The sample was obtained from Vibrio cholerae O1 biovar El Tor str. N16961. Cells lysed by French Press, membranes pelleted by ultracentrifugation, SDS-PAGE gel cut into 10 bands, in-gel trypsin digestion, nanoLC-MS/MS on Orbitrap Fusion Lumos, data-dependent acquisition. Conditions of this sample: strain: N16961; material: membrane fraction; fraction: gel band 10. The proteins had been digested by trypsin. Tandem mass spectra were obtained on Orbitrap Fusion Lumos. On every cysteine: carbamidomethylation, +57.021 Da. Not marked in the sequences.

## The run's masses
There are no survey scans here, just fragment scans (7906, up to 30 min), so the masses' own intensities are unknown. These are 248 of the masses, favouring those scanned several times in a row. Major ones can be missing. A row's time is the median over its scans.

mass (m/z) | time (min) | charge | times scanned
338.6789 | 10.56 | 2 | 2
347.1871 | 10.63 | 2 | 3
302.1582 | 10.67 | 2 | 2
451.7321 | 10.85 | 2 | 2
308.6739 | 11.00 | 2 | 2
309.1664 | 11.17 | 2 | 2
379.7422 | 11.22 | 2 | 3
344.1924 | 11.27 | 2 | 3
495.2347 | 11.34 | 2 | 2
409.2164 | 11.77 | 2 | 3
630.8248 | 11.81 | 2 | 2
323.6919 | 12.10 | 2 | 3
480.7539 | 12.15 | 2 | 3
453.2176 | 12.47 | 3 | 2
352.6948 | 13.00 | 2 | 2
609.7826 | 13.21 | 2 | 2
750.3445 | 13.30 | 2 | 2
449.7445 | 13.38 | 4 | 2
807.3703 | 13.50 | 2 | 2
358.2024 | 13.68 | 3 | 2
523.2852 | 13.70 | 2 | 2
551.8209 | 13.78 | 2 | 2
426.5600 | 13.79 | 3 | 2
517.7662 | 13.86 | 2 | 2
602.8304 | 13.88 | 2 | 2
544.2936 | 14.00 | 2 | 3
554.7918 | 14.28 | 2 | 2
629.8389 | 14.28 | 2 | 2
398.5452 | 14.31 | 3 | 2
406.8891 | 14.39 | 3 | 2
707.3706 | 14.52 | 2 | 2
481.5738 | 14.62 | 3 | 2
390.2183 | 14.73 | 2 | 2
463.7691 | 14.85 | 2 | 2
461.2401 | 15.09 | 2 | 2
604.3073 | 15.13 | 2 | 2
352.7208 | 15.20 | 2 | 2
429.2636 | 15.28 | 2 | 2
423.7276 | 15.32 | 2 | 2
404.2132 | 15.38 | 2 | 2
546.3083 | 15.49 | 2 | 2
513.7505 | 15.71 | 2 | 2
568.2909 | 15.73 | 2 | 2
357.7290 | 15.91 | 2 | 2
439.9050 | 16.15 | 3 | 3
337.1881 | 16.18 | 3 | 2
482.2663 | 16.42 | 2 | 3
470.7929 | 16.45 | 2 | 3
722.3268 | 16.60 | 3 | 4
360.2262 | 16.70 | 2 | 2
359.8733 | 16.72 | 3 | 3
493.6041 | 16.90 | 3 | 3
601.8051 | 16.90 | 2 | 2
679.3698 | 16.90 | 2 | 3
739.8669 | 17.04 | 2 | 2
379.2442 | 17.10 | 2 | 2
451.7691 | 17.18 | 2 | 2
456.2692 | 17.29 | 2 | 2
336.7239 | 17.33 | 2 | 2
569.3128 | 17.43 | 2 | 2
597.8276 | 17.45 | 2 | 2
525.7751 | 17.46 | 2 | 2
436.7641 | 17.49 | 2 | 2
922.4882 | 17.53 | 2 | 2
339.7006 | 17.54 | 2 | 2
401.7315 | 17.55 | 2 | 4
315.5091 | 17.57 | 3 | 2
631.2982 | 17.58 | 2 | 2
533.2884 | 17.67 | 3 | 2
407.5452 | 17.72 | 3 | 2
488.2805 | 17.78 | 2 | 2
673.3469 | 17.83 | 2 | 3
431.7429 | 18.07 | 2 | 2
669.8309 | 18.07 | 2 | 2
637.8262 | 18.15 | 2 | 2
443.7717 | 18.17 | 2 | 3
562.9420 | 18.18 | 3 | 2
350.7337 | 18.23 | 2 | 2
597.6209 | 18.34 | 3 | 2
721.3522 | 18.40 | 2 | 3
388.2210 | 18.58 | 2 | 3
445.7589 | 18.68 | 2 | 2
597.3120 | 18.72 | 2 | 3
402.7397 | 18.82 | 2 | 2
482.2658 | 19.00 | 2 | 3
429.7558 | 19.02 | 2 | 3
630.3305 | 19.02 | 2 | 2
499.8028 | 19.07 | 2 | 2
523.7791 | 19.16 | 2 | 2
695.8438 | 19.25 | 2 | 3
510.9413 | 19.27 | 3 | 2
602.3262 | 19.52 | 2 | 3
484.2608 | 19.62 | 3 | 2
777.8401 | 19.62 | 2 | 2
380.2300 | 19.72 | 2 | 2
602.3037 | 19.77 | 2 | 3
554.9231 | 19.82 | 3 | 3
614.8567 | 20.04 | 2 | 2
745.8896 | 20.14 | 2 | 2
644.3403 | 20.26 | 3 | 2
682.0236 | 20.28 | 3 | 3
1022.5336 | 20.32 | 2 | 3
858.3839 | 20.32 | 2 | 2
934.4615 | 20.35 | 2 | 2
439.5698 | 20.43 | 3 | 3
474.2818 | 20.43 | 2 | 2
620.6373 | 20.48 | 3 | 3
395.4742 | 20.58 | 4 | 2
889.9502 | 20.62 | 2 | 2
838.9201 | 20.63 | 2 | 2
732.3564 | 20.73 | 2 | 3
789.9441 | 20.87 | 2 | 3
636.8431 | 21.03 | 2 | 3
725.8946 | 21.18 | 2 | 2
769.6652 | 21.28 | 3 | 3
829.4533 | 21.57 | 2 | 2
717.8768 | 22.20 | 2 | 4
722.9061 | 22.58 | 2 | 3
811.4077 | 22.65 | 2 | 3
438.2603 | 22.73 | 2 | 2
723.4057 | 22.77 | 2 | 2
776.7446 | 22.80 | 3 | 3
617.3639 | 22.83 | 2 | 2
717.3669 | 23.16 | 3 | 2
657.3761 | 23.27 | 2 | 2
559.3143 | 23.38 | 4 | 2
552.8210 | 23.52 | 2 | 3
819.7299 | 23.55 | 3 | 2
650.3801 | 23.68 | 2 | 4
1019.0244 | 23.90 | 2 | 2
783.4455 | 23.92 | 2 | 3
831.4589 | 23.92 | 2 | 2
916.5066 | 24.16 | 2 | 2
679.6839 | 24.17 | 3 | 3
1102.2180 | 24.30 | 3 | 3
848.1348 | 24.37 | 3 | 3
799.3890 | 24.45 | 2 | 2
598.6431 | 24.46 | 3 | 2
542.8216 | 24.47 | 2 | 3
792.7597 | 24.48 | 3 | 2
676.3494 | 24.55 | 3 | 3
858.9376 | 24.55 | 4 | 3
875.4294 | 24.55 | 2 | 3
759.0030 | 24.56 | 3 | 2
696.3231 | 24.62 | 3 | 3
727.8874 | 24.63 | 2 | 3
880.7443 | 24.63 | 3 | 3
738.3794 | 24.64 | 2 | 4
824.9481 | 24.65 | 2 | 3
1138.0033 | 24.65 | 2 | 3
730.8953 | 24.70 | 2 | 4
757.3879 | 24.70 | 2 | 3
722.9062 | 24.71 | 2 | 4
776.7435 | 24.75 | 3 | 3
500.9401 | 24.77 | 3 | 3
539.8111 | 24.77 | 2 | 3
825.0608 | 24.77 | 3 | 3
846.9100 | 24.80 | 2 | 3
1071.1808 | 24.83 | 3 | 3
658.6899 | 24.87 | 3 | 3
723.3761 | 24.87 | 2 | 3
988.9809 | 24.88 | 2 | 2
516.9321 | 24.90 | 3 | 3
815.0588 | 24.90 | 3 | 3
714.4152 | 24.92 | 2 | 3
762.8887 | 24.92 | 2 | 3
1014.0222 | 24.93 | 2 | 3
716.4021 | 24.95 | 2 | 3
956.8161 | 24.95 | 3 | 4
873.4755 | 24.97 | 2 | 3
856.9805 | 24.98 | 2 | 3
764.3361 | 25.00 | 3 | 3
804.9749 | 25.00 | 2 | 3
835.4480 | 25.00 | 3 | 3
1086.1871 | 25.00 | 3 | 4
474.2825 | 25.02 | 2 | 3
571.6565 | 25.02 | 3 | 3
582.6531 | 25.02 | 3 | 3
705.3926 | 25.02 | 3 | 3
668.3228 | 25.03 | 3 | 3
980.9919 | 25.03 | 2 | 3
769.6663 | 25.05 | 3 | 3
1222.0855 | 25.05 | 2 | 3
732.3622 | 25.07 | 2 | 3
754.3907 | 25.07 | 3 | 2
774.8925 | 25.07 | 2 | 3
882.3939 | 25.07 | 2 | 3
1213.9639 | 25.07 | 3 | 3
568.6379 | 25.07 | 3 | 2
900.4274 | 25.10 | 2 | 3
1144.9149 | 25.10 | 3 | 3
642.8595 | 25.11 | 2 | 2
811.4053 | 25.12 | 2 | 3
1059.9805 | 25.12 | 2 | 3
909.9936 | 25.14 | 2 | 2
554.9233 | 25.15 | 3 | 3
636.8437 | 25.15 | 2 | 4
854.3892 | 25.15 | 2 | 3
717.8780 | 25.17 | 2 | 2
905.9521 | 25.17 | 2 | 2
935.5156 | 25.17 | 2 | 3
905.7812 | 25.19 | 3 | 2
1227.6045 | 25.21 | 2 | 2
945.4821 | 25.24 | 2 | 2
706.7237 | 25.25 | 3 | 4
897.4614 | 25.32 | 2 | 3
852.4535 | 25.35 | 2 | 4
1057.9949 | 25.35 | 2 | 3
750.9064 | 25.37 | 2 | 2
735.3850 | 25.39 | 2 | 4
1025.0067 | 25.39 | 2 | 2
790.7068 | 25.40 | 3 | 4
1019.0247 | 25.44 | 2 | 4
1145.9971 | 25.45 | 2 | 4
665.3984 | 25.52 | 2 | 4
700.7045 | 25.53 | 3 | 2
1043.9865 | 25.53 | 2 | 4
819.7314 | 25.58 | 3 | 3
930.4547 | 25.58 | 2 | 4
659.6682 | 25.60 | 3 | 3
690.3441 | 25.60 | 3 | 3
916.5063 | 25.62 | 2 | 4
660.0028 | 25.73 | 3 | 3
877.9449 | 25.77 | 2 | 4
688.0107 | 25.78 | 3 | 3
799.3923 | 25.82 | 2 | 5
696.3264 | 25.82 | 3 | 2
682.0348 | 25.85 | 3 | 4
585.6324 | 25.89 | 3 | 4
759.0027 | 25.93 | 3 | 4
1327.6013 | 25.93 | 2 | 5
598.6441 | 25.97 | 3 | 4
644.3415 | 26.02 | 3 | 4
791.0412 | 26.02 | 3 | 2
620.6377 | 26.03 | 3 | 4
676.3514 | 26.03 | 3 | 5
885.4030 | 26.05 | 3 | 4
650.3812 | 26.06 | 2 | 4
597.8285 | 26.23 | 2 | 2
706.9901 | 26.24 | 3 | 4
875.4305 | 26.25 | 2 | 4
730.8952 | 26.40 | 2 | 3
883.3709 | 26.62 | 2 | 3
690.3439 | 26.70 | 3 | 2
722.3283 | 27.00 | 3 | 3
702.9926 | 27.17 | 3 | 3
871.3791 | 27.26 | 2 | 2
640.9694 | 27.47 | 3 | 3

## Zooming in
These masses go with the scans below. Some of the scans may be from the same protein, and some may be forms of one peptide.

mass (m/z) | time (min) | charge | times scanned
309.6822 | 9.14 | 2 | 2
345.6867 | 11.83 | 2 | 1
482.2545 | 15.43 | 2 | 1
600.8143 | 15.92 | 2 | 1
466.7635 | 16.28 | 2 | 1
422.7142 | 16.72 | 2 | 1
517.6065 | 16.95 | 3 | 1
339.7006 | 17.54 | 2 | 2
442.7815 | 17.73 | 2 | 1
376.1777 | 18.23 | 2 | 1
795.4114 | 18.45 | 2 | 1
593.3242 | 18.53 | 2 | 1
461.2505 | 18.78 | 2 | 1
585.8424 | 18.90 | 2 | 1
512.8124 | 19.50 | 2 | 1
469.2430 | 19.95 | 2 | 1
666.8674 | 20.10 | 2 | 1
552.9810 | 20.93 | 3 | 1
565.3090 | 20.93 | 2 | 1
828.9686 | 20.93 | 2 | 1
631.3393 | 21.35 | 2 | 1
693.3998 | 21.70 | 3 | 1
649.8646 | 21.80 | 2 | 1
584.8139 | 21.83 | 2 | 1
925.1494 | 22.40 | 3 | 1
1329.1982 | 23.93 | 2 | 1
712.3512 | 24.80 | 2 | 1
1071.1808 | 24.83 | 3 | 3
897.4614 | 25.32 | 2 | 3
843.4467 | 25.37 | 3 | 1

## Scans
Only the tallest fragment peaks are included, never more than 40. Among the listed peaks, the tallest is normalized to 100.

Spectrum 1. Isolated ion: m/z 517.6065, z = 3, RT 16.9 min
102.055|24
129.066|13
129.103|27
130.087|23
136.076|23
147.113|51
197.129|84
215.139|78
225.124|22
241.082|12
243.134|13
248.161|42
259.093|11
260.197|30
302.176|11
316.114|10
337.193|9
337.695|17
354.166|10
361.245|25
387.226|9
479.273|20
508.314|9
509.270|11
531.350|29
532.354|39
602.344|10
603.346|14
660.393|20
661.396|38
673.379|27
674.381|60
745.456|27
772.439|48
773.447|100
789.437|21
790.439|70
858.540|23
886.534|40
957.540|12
Assigned peaks:
674.38 y5
337.70 y5^2+
773.45 y6
387.23 y6^2+
957.54 y8
479.27 y8^2+
102.06 Imm-E
136.08 Imm-Y
Potential peptides:
1) YLETSPSVEELKR (confidence 90%)
Probable co-eluting peptide: EIEEGLITK, 2+, precursor 516.29. Ions: y1 147.11, b2 243.13, y2 248.16, y3 361.25, y5 531.35, y6 660.39, y7 789.44

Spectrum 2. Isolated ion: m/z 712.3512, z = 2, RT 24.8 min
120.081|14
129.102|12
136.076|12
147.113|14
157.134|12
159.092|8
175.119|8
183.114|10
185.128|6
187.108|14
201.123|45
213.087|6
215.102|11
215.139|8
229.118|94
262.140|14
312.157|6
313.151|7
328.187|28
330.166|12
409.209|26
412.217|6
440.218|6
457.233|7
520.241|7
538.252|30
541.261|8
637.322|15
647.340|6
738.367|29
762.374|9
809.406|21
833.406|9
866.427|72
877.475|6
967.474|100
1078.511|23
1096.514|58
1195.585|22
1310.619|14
Assigned peaks:
147.11 y1
262.14 y2
409.21 y3
538.25 y4
637.32 y5
738.37 y6
809.41 y7
866.43 y8
967.47 y9
1096.51 y10
1195.59 y11
1310.62 y12
229.12 b2
328.19 b3
457.23 b4
129.10 y1-18
520.24 y4-18
1078.51 y10-18
201.12 a2
187.11 internal-DV-28
215.10 internal-DV
312.16 internal-VET-18
330.17 internal-VET
120.08 Imm-F
Potential peptides:
1) LDVETGATVEFDK (confidence 99%)

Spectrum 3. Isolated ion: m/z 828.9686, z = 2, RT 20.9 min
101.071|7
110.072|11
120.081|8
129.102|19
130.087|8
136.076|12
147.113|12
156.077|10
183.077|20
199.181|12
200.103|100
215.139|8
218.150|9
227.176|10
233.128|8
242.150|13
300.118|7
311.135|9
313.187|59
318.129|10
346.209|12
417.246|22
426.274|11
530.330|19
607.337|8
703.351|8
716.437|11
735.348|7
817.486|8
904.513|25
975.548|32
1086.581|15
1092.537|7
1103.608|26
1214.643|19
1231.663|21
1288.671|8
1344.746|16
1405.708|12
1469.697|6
Assigned peaks:
147.11 y1
218.15 y2
346.21 y3
417.25 y4
530.33 y5
716.44 y7
817.49 y8
904.51 y9
975.55 y10
1103.61 y11
1231.66 y12
1344.75 y13
200.10 b2
313.19 b3
426.27 b4
129.10 y1-18
130.09 y1-17
1086.58 y11-17
1214.64 y12-17
607.34 y12-18^2+
183.08 b2-17
199.18 internal-IL-28
227.18 internal-IL
242.15 internal-QI
101.07 Imm-Q
Potential peptides:
1) AQILQQASTSVLAQAK (confidence 99%)

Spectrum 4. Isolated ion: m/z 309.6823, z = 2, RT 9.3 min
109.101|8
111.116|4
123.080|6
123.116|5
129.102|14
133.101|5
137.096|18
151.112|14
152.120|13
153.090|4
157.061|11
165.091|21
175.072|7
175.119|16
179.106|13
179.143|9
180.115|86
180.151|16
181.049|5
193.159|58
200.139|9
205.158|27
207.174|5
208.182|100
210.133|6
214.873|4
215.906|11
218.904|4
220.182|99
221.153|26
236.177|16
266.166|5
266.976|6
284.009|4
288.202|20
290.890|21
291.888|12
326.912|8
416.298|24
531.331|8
Assigned peaks: nothing assigned
Potential peptides: none found

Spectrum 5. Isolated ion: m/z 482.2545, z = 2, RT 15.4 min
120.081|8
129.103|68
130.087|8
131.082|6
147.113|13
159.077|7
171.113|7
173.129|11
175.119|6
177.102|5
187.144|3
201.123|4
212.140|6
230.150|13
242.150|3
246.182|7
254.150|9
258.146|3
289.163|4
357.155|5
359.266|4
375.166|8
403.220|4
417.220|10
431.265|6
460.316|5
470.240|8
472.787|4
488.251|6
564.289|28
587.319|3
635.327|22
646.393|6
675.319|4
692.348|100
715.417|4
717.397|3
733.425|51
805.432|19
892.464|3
Assigned peaks:
175.12 y1
289.16 y2
417.22 y3
564.29 y4
635.33 y5
692.35 y6
805.43 y7
403.22 y7^2+
892.46 y8
159.08 b2
675.32 y6-17
254.15 b3-18
131.08 a2
171.11 internal-LG
173.13 internal-SL-28
201.12 internal-SL
242.15 internal-LGA
258.15 internal-SLG
120.08 Imm-F
Potential peptides:
1) ASLGAFQNR (confidence 99%)
Probable co-eluting peptide: TKSWTLVK, 2+, precursor 481.79. Ions: y1 147.11, b2 230.15, y2 246.18, y3 359.27, y4 460.32, y5 646.39, b6 717.40, y6 733.43

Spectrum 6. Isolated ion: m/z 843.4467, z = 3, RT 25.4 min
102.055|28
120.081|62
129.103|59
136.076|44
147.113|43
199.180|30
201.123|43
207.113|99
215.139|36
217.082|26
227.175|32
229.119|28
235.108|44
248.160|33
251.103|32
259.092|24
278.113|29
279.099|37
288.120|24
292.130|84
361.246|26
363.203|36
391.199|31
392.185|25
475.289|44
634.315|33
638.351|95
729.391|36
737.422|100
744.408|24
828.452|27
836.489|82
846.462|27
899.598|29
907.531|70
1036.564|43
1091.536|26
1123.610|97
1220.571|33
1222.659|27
Assigned peaks:
147.11 y1
248.16 y2
361.25 y3
475.29 y4
638.35 y5
737.42 y6
836.49 y7
907.53 y8
1036.56 y9
1123.61 y10
1222.66 y11
235.11 b2
292.13 b3
391.20 b4
634.32 b7
846.46 b9
129.10 y1-18
729.39 b8-18
828.45 b9-18
207.11 a2
363.20 a4
201.12 internal-VT
215.14 internal-TL
217.08 internal-SE
229.12 internal-EV
259.09 internal-EE
278.11 internal-YN
288.12 internal-SEA
102.06 Imm-E
120.08 Imm-F
136.08 Imm-Y
Potential peptides:
1) SFGVAATLVTTEEVSEAVVYNLTK (confidence 99%)

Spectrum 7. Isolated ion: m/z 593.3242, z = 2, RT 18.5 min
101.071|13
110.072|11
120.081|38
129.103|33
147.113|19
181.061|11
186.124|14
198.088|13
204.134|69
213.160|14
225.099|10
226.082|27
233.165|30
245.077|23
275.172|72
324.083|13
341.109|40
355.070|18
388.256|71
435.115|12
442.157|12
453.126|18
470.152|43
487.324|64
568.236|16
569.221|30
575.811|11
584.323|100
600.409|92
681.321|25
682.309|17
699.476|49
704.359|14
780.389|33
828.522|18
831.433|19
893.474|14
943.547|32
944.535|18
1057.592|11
Assigned peaks:
147.11 y1
204.13 y2
275.17 y3
388.26 y4
487.32 y5
600.41 y6
699.48 y7
828.52 y8
943.55 y9
1057.59 y10
129.10 y1-18
186.12 y2-18
225.10 b2-18
226.08 b2-17
341.11 b3-17
470.15 b4-17
568.24 b5-18
569.22 b5-17
681.32 b6-18
682.31 b6-17
780.39 b7-18
893.47 b8-18
101.07 a1
584.32 parent-18^2+
213.16 internal-VI
245.08 internal-DE
Potential peptides:
1) QNDEVIVLAGK (confidence 90%)

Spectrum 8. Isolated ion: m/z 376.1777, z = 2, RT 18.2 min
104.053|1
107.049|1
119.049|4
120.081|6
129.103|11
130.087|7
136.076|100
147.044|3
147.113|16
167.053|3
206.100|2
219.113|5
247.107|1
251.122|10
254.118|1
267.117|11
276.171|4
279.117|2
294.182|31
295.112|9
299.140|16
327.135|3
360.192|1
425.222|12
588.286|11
Assigned peaks: nothing assigned
Potential peptides: unidentified

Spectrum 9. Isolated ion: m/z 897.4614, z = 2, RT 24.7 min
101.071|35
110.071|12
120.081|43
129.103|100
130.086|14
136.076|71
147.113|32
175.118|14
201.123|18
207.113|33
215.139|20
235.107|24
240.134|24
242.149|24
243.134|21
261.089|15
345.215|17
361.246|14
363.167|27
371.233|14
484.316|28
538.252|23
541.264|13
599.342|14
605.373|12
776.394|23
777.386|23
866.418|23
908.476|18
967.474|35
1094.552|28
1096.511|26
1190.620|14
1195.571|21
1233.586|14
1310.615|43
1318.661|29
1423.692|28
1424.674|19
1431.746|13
Relative to scan 2, the neutral mass is about 370.22 Da heavier. Shared peaks include that scan's y1, y4, y8, y9, y10, y11 and y12. Moved by the same mass: that scan's b2 to 599.34 (b5 here).
Assigned peaks:
147.11 y1
538.25 y4
866.42 y8
967.47 y9
1096.51 y10
1195.57 y11
1310.62 y12
1423.69 y13
776.39 y14^2+
243.13 b2
371.23 b3
484.32 b4
599.34 b5
129.10 y1-18
130.09 y1-17
215.14 a2
201.12 internal-TV
120.08 Imm-F
Potential peptides:
1) LEKLDVETGATVEFDK (confidence 99%)

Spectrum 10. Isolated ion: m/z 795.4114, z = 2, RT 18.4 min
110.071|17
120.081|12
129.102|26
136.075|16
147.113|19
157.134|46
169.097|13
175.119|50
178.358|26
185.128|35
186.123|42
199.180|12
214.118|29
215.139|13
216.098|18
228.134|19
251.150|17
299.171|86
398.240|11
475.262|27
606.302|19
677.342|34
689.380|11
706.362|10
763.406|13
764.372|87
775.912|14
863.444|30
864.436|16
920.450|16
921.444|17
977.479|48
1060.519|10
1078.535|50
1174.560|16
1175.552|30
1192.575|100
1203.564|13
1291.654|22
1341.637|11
Assigned peaks:
175.12 y1
475.26 y4
606.30 y5
677.34 y6
764.37 y7
863.44 y8
977.48 y9
1078.54 y10
1192.58 y11
1291.65 y12
185.13 b2
299.17 b3
398.24 b4
1060.52 y10-18
1174.56 y11-18
1175.55 y11-17
157.13 a2
186.12 internal-NV-28
214.12 internal-NV
216.10 internal-NT
228.13 internal-IN
Potential peptides:
1) AINVNTNVSAMTAQR (confidence 90%)

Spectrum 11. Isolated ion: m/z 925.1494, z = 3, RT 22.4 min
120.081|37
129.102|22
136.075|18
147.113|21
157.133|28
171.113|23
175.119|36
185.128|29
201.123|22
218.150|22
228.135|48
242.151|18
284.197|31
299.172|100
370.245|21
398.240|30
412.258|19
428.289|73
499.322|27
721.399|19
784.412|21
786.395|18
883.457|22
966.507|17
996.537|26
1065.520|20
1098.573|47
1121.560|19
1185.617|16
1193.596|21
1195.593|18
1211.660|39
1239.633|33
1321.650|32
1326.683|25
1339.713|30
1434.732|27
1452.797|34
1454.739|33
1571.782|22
Assigned peaks:
175.12 y1
721.40 y6
1065.52 y9
1193.60 y10
1321.65 y11
1434.73 y12
1571.78 y13
786.40 y13^2+
1121.56 y20^2+
185.13 b2
1339.71 b13
1452.80 b14
1185.62 b12-17
157.13 a2
120.08 Imm-F
Potential peptides:
1) ALISFAEQGATIHLQQTQDFSAIQR (confidence 90%)

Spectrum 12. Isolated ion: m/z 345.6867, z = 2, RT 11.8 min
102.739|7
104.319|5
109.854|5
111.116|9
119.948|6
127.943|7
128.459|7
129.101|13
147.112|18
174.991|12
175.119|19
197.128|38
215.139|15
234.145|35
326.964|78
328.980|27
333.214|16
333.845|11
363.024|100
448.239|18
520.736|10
Assigned peaks: nothing assigned
Potential peptides: none found

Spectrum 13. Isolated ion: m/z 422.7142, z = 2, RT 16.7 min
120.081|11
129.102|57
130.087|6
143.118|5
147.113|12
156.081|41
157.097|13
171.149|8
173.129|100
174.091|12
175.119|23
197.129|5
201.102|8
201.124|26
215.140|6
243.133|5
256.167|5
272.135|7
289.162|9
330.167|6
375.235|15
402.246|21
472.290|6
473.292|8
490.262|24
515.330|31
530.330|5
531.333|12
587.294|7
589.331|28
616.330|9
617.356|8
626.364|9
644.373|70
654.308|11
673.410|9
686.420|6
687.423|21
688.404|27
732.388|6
Assigned peaks: nothing assigned
Potential peptides: unassigned

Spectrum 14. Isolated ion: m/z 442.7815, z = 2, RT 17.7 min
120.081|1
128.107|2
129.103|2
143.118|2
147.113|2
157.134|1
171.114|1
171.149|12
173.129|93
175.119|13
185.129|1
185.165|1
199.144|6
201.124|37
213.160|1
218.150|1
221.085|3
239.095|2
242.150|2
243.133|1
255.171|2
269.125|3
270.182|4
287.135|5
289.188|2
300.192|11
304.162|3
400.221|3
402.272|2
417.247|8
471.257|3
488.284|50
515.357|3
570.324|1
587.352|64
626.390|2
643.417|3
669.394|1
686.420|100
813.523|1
Assigned peaks:
147.11 y1
218.15 y2
289.19 y3
402.27 y4
515.36 y5
643.42 y6
813.52 y8
242.15 b3
129.10 y1-18
201.12 y2-17
626.39 y6-17
Potential peptides:
1) AGLQIIAAK (confidence 90%)
2) ALLAVLER (confidence 5%)
Probable co-eluting peptide: SIVVAIER, 2+, precursor 443.77. Ions: y1 175.12, b3 300.19, y2 304.16, y3 417.25, y4 488.28, y5 587.35, y6 686.42

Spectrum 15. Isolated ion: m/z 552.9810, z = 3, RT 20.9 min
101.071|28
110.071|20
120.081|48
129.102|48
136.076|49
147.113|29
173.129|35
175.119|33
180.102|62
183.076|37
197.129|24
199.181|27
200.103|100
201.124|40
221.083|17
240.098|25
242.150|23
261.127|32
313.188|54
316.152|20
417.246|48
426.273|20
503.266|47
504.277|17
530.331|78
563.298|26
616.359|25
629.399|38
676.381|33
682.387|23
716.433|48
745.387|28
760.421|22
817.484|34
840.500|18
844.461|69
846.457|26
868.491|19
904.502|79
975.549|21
Same neutral mass as scan 3, at another charge and at about the same time. The peaks in common include scan 3's b3, b4, y1, y4, y5, y7, y8 and y10.
Assigned peaks:
147.11 y1
417.25 y4
530.33 y5
629.40 y6
716.43 y7
817.48 y8
975.55 y10
200.10 b2
313.19 b3
426.27 b4
682.39 b6
129.10 y1-18
201.12 y2-17
183.08 b2-17
242.15 internal-QI
101.07 Imm-Q
Potential peptides:
1) AQILQQASTSVLAQAK (confidence 99%)

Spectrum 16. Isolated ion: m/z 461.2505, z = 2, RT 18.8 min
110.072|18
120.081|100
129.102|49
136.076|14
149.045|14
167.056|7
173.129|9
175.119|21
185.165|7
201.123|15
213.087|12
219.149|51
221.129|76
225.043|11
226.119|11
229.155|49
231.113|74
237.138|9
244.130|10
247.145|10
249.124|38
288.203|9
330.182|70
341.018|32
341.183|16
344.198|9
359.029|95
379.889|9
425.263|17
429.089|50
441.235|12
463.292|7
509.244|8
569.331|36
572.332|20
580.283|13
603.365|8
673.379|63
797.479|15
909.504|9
Assigned peaks:
175.12 y1
288.20 y2
425.26 y3
572.33 y4
673.38 y5
249.12 b2
231.11 b2-18
221.13 a2
110.07 Imm-H
120.08 Imm-F
Potential peptides:
1) TFTFHIR (confidence 99%)

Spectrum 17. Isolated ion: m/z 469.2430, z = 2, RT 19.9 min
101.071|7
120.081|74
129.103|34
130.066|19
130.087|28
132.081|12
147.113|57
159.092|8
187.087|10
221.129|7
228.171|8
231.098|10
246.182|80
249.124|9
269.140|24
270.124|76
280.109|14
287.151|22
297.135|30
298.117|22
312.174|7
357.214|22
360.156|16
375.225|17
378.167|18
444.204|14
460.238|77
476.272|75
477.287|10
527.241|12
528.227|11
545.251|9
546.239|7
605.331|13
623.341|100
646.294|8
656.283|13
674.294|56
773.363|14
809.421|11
Assigned peaks:
147.11 y1
246.18 y2
375.23 y3
476.27 y4
623.34 y5
312.17 y5^2+
809.42 y6
129.10 y1-18
130.09 y1-17
228.17 y2-18
357.21 y3-18
605.33 y5-18
297.14 b2-18
298.12 b2-17
444.20 b3-18
545.25 b4-18
546.24 b4-17
674.29 b5-18
773.36 b6-18
101.07 a1
287.15 a2
460.24 parent-18^2+
221.13 internal-FT-28
231.10 internal-TE
249.12 internal-FT
360.16 internal-FTE-18
378.17 internal-FTE
120.08 Imm-F
159.09 Imm-W
Potential peptides:
1) QWFTEVK (confidence 99%)

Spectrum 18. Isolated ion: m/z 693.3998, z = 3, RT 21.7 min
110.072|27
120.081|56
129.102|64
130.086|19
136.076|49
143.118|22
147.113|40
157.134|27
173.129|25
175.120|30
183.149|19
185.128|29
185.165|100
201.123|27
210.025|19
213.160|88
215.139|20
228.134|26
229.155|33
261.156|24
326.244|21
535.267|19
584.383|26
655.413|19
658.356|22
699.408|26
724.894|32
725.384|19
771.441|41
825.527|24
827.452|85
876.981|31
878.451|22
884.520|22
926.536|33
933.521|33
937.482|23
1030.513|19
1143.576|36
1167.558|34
Assigned peaks:
147.11 y1
261.16 y3
699.41 y7
926.54 y10
876.98 y18^2+
933.52 y19^2+
213.16 b2
326.24 b3
129.10 y1-18
130.09 y1-17
185.17 a2
228.13 internal-VGA
Potential peptides:
1) VLLVANGEDIKVGAPLVEGGK (confidence 90%)

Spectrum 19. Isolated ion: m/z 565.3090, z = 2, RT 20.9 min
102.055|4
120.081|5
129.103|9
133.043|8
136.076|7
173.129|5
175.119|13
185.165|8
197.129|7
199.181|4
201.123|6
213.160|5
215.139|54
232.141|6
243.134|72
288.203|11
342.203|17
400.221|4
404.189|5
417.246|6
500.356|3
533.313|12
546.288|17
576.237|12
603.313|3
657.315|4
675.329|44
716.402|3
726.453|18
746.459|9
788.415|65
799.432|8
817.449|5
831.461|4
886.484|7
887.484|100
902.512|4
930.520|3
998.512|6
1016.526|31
Assigned peaks:
175.12 y1
288.20 y2
500.36 y4
726.45 y6
886.48 y7
243.13 b2
102.06 a1
215.14 a2
342.20 internal-ELV
133.04 Imm-C(cam)
887.48 y7 M+1
Potential peptides:
1) EICPELVIR via the M+1 peak (confidence 98%)

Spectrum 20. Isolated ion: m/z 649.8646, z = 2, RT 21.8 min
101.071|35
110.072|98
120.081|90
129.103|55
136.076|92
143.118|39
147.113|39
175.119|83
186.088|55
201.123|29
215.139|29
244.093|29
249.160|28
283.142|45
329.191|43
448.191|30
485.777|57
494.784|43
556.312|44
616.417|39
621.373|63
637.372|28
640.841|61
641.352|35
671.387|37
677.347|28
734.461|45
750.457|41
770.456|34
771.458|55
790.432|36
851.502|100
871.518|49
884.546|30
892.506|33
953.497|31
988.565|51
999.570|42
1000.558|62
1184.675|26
Assigned peaks:
175.12 y1
621.37 y5
734.46 y6
871.52 y7
1000.56 y8
283.14 b5^2+
143.12 a2
641.35 parent-17^2+
101.07 Imm-Q
110.07 Imm-H
120.08 Imm-F
Potential peptides:
1) GIQEHLFSVLR (confidence 99%)

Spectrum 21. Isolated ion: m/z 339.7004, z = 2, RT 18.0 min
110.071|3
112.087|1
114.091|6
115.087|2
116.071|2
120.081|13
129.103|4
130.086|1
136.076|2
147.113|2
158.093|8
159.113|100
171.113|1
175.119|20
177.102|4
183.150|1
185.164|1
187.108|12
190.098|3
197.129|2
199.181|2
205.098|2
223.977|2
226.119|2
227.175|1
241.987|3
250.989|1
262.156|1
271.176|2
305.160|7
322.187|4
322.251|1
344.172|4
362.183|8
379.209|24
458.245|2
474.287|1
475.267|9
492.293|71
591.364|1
Assigned peaks: nothing assigned
Potential peptides: unidentified

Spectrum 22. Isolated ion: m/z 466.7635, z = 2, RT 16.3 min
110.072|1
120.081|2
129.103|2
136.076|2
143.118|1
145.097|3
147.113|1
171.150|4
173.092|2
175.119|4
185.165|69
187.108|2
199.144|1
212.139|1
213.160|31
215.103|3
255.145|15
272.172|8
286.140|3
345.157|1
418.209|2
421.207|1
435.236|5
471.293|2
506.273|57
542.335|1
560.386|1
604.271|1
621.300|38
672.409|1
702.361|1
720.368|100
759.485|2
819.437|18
Assigned peaks:
175.12 y1
272.17 y2
435.24 y3
506.27 y4
621.30 y5
720.37 y6
819.44 y7
213.16 b2
255.15 y2-17
418.21 y3-17
604.27 y5-17
702.36 y6-18
185.17 a2
171.15 internal-VV-28
187.11 internal-VD-28
199.14 internal-VV
215.10 internal-VD
286.14 internal-VDA
136.08 Imm-Y
Potential peptides:
1) IVVDAYPR (confidence 99%)

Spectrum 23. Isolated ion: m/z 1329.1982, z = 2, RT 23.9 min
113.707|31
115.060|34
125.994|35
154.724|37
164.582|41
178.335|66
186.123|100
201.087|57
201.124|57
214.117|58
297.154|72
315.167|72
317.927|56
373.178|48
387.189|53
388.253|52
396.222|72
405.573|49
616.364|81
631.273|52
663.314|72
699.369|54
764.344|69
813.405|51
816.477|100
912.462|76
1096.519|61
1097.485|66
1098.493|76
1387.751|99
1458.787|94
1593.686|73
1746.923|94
Assigned peaks:
388.25 y4
616.36 y6
816.48 y8
1387.75 y14
1458.79 y15
214.12 b2
315.17 b3
699.37 b7
813.41 b8
912.46 b9
297.15 b3-18
396.22 b4-18
186.12 a2
201.09 internal-EA
201.12 internal-VT
Potential peptides:
1) NVTVADVNVSTVAGSQEAVSILDGALK (confidence 90%)

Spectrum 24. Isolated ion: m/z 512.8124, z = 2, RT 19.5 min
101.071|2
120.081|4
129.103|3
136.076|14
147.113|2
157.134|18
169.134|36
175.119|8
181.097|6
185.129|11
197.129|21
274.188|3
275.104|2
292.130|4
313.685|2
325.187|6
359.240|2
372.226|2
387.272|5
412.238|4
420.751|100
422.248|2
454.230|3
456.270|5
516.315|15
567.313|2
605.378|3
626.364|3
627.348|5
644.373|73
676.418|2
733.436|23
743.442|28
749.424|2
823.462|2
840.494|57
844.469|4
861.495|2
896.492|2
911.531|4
Assigned peaks:
175.12 y1
274.19 y2
387.27 y3
516.32 y4
644.37 y5
743.44 y6
372.23 y6^2+
840.49 y7
420.75 y7^2+
911.53 y8
456.27 y8^2+
185.13 b2
626.36 y5-18
627.35 y5-17
313.69 y5-18^2+
823.46 y7-17
412.24 y7-17^2+
157.13 a2
169.13 internal-PV-28
197.13 internal-PV
325.19 internal-PVQ
454.23 internal-PVQE
567.31 internal-PVQEL
101.07 Imm-Q
Potential peptides:
1) LAPVQELVR (confidence 99%)

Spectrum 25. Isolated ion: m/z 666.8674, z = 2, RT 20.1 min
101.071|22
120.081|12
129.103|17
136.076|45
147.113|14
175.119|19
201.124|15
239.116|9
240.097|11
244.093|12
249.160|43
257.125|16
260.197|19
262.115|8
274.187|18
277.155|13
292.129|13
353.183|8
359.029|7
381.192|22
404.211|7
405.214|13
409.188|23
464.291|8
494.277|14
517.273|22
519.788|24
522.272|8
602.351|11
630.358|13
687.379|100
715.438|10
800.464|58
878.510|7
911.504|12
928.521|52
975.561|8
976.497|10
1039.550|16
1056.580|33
Assigned peaks:
175.12 y1
274.19 y2
517.27 y4
630.36 y5
687.38 y6
800.46 y7
928.52 y8
1056.58 y9
277.16 b2
405.21 b3
911.50 y8-17
1039.55 y9-17
519.79 y9-18^2+
249.16 a2
244.09 internal-NE
257.13 internal-QQ
292.13 internal-YQ
101.07 Imm-Q
136.08 Imm-Y
Potential peptides:
1) LYQQLGLNEVR (confidence 99%)

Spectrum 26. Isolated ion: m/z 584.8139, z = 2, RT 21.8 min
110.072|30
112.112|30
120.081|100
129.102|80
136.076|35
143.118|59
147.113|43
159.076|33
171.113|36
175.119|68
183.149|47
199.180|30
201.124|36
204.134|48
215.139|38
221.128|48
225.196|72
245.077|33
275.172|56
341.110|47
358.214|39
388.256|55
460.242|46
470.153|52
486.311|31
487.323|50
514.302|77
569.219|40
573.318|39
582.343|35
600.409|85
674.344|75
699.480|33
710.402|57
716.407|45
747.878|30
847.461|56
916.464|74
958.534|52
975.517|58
Compared with scan 7, this peptide measures about 17.02 Da lighter. Recurring here: that scan's y1, y2, y3, y4, y5, y6 and y7.
Assigned peaks:
147.11 y1
204.13 y2
275.17 y3
388.26 y4
487.32 y5
600.41 y6
699.48 y7
341.11 b3
470.15 b4
569.22 b5
129.10 y1-18
Potential peptides:
1) [-17.0265]-QNDEVIVLAGK (confidence 99%)

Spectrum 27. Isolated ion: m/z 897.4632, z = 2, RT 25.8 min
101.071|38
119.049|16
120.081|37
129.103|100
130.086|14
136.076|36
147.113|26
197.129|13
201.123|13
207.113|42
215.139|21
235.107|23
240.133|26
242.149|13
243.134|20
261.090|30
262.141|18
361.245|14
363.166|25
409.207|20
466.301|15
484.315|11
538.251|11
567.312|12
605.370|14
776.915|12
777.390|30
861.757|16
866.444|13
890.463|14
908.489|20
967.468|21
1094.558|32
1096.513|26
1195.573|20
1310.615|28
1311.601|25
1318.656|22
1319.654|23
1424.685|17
Same precursor as scan 9. Shared peaks include scan 9's b2, b4, y1, y4, y9, y10, y11 and y12.
Assigned peaks:
147.11 y1
262.14 y2
409.21 y3
538.25 y4
967.47 y9
1096.51 y10
1195.57 y11
1310.62 y12
243.13 b2
484.32 b4
129.10 y1-18
130.09 y1-17
466.30 b4-18
215.14 a2
120.08 Imm-F
Potential peptides:
1) LEKLDVETGATVEFDK (confidence 99%)

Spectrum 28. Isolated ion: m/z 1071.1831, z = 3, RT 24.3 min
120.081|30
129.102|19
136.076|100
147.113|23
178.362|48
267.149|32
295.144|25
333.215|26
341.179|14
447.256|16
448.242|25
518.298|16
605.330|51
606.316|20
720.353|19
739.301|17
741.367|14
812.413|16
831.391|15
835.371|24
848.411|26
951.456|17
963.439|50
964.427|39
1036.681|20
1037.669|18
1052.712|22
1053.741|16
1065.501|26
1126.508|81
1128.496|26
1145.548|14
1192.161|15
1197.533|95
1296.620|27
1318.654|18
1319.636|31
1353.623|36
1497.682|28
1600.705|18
Assigned peaks: nothing assigned
Potential peptides: none found
Part of the spectrum fits: FFGNTGDIVNLGTYLTGSGVAYDQDSANSVK, 3+, precursor 1070.85. Ions: y1 147.11, b2 295.14, y3 333.22, y4 447.26, y6 605.33, y7 720.35, b7 739.30, y8 848.41, b9 951.46, y9 963.44, b10 1065.50, y10 1126.51, y11 1197.53, y13 1353.62, y15 1497.68

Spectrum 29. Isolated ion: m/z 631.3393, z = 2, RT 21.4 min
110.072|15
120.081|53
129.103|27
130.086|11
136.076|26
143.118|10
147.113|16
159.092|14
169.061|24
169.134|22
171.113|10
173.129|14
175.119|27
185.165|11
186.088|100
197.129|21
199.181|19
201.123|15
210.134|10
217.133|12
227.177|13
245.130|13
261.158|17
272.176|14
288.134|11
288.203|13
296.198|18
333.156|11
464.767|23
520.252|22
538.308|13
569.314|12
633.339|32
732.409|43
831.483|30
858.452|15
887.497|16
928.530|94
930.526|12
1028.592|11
Assigned peaks:
147.11 y1
261.16 y2
520.25 y4
633.34 y5
732.41 y6
831.48 y7
928.53 y8
464.77 y8^2+
538.31 y9^2+
186.09 b2
333.16 b3
129.10 y1-18
130.09 y1-17
169.06 b2-17
169.13 internal-PV-28
197.13 internal-PV
217.13 internal-FP-28
245.13 internal-FP
296.20 internal-PVV
569.31 internal-PVVLC
120.08 Imm-F
Potential peptides:
1) ANFPVVLCVNK via the M+1 peak (confidence 90%)

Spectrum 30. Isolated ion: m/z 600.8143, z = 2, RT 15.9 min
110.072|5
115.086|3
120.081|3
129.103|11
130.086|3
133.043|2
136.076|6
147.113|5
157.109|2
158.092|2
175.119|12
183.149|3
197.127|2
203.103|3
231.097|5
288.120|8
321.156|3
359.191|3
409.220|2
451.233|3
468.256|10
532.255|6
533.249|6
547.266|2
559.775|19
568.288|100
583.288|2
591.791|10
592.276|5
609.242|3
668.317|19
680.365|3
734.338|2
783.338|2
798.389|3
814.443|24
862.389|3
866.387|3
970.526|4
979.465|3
Assigned peaks:
175.12 y1
359.19 y6^2+
814.44 y7
970.53 y9
231.10 b2
288.12 b3
157.11 y1-18
158.09 y1-17
203.10 a2
Potential peptides:
1) TEGVPESNVIR (confidence 99%)

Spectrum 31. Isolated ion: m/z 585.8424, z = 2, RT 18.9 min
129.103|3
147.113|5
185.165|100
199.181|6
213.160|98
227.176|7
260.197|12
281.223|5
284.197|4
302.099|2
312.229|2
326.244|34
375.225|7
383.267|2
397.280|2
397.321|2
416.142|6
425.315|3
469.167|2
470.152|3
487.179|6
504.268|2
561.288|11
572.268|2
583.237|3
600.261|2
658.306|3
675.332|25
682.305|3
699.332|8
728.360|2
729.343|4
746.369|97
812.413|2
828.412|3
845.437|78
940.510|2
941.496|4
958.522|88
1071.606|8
Against scan 18, the neutral mass is about 907.51 Da lighter. Shared peaks include scan 18's b2, b3 and y1.
Assigned peaks:
147.11 y1
260.20 y2
375.23 y3
504.27 y4
561.29 y5
675.33 y6
746.37 y7
845.44 y8
958.52 y9
1071.61 y10
213.16 b2
326.24 b3
425.32 b4
129.10 y1-18
658.31 y6-17
728.36 y7-18
729.34 y7-17
828.41 y8-17
940.51 y9-18
941.50 y9-17
185.17 a2
397.32 a4
199.18 internal-LL-28
227.18 internal-LL
284.20 internal-LVA
302.10 internal-GED
397.28 internal-LLVA
416.14 internal-NGED
Potential peptides:
1) VLLVANGEDIK (confidence 99%)

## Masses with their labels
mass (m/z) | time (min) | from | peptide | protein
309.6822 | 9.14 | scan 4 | unlabelled | -
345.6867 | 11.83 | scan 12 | unlabelled | -
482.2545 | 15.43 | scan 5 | ASLGAFQNR | flaB
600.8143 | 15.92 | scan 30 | TEGVPESNVIR | Oligopeptide ABC transporter, periplasmic oligopeptide-binding protein (Q9KT14)
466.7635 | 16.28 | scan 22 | IVVDAYPR | MinD-related protein (Q9KQD3)
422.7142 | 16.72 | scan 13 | unlabelled | -
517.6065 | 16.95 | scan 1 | YLETSPSVEELKR | Arsenate reductase (Q9KQ39)
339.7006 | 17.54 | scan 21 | unlabelled | -
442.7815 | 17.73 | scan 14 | AGLQIIAAK | ndk
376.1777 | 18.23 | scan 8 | unlabelled | -
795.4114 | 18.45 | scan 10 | AINVNTNVSAMTAQR | flaB
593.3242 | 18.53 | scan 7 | QNDEVIVLAGK | rplX
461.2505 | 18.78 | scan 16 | TFTFHIR | Oligopeptide ABC transporter, periplasmic oligopeptide-binding protein (Q9KT14)
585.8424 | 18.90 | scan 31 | VLLVANGEDIK | rplU
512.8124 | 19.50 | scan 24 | LAPVQELVR | Oligopeptide ABC transporter, periplasmic oligopeptide-binding protein (Q9KT14)
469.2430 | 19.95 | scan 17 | QWFTEVK | rplU
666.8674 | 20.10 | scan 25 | LYQQLGLNEVR | Arsenate reductase (Q9KQ39)
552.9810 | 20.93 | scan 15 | AQILQQASTSVLAQAK | flaB
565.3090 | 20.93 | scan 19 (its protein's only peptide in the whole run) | EICPELVIR via the M+1 peak | rimO (rests on one peptide)
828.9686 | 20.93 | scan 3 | AQILQQASTSVLAQAK | flaB
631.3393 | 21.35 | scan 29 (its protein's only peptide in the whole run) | ANFPVVLCVNK via the M+1 peak | era (rests on one peptide)
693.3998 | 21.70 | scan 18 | VLLVANGEDIKVGAPLVEGGK | rplU
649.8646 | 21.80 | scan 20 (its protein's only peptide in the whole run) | GIQEHLFSVLR | Pyrimidine/purine nucleotide 5'-monophosphate nucleosidase (Q9KTK3) (rests on one peptide)
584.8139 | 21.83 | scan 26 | [-17.0265]-QNDEVIVLAGK | rplX
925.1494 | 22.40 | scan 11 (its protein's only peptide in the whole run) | ALISFAEQGATIHLQQTQDFSAIQR | pepB (rests on one peptide)
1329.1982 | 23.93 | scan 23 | NVTVADVNVSTVAGSQEAVSILDGALK | flaB
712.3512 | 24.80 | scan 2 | LDVETGATVEFDK | rplU
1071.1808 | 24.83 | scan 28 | unlabelled | -
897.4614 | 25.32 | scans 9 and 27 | LEKLDVETGATVEFDK | rplU
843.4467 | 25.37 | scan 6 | SFGVAATLVTTEEVSEAVVYNLTK | Immunogenic protein (Q9KUT5)

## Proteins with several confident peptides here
- Scans 1 and 25: 2 peptides of Arsenate reductase (VC_2165, Q9KQ39). These scans cover residues 33-56 of its 116 residues.
- Scans 2, 9, 17, 18, 27 and 31: 5 peptides of Large ribosomal subunit protein bL21 (rplU, Q9KUT0). These scans cover residues 22-58 and 91-97 of its 103 residues.
- Scans 3, 5, 10, 15 and 23: 4 peptides of Flagellin B (flaB, P0C6C4). These scans cover residues 2-16, 272-298, 305-313 and 350-365 of its 376 residues.
- Scans 16, 24 and 30: 3 peptides of Oligopeptide ABC transporter, periplasmic oligopeptide-binding protein (VC_1091, Q9KT14). These scans cover residues 36-44, 58-68 and 98-104 of its 543 residues.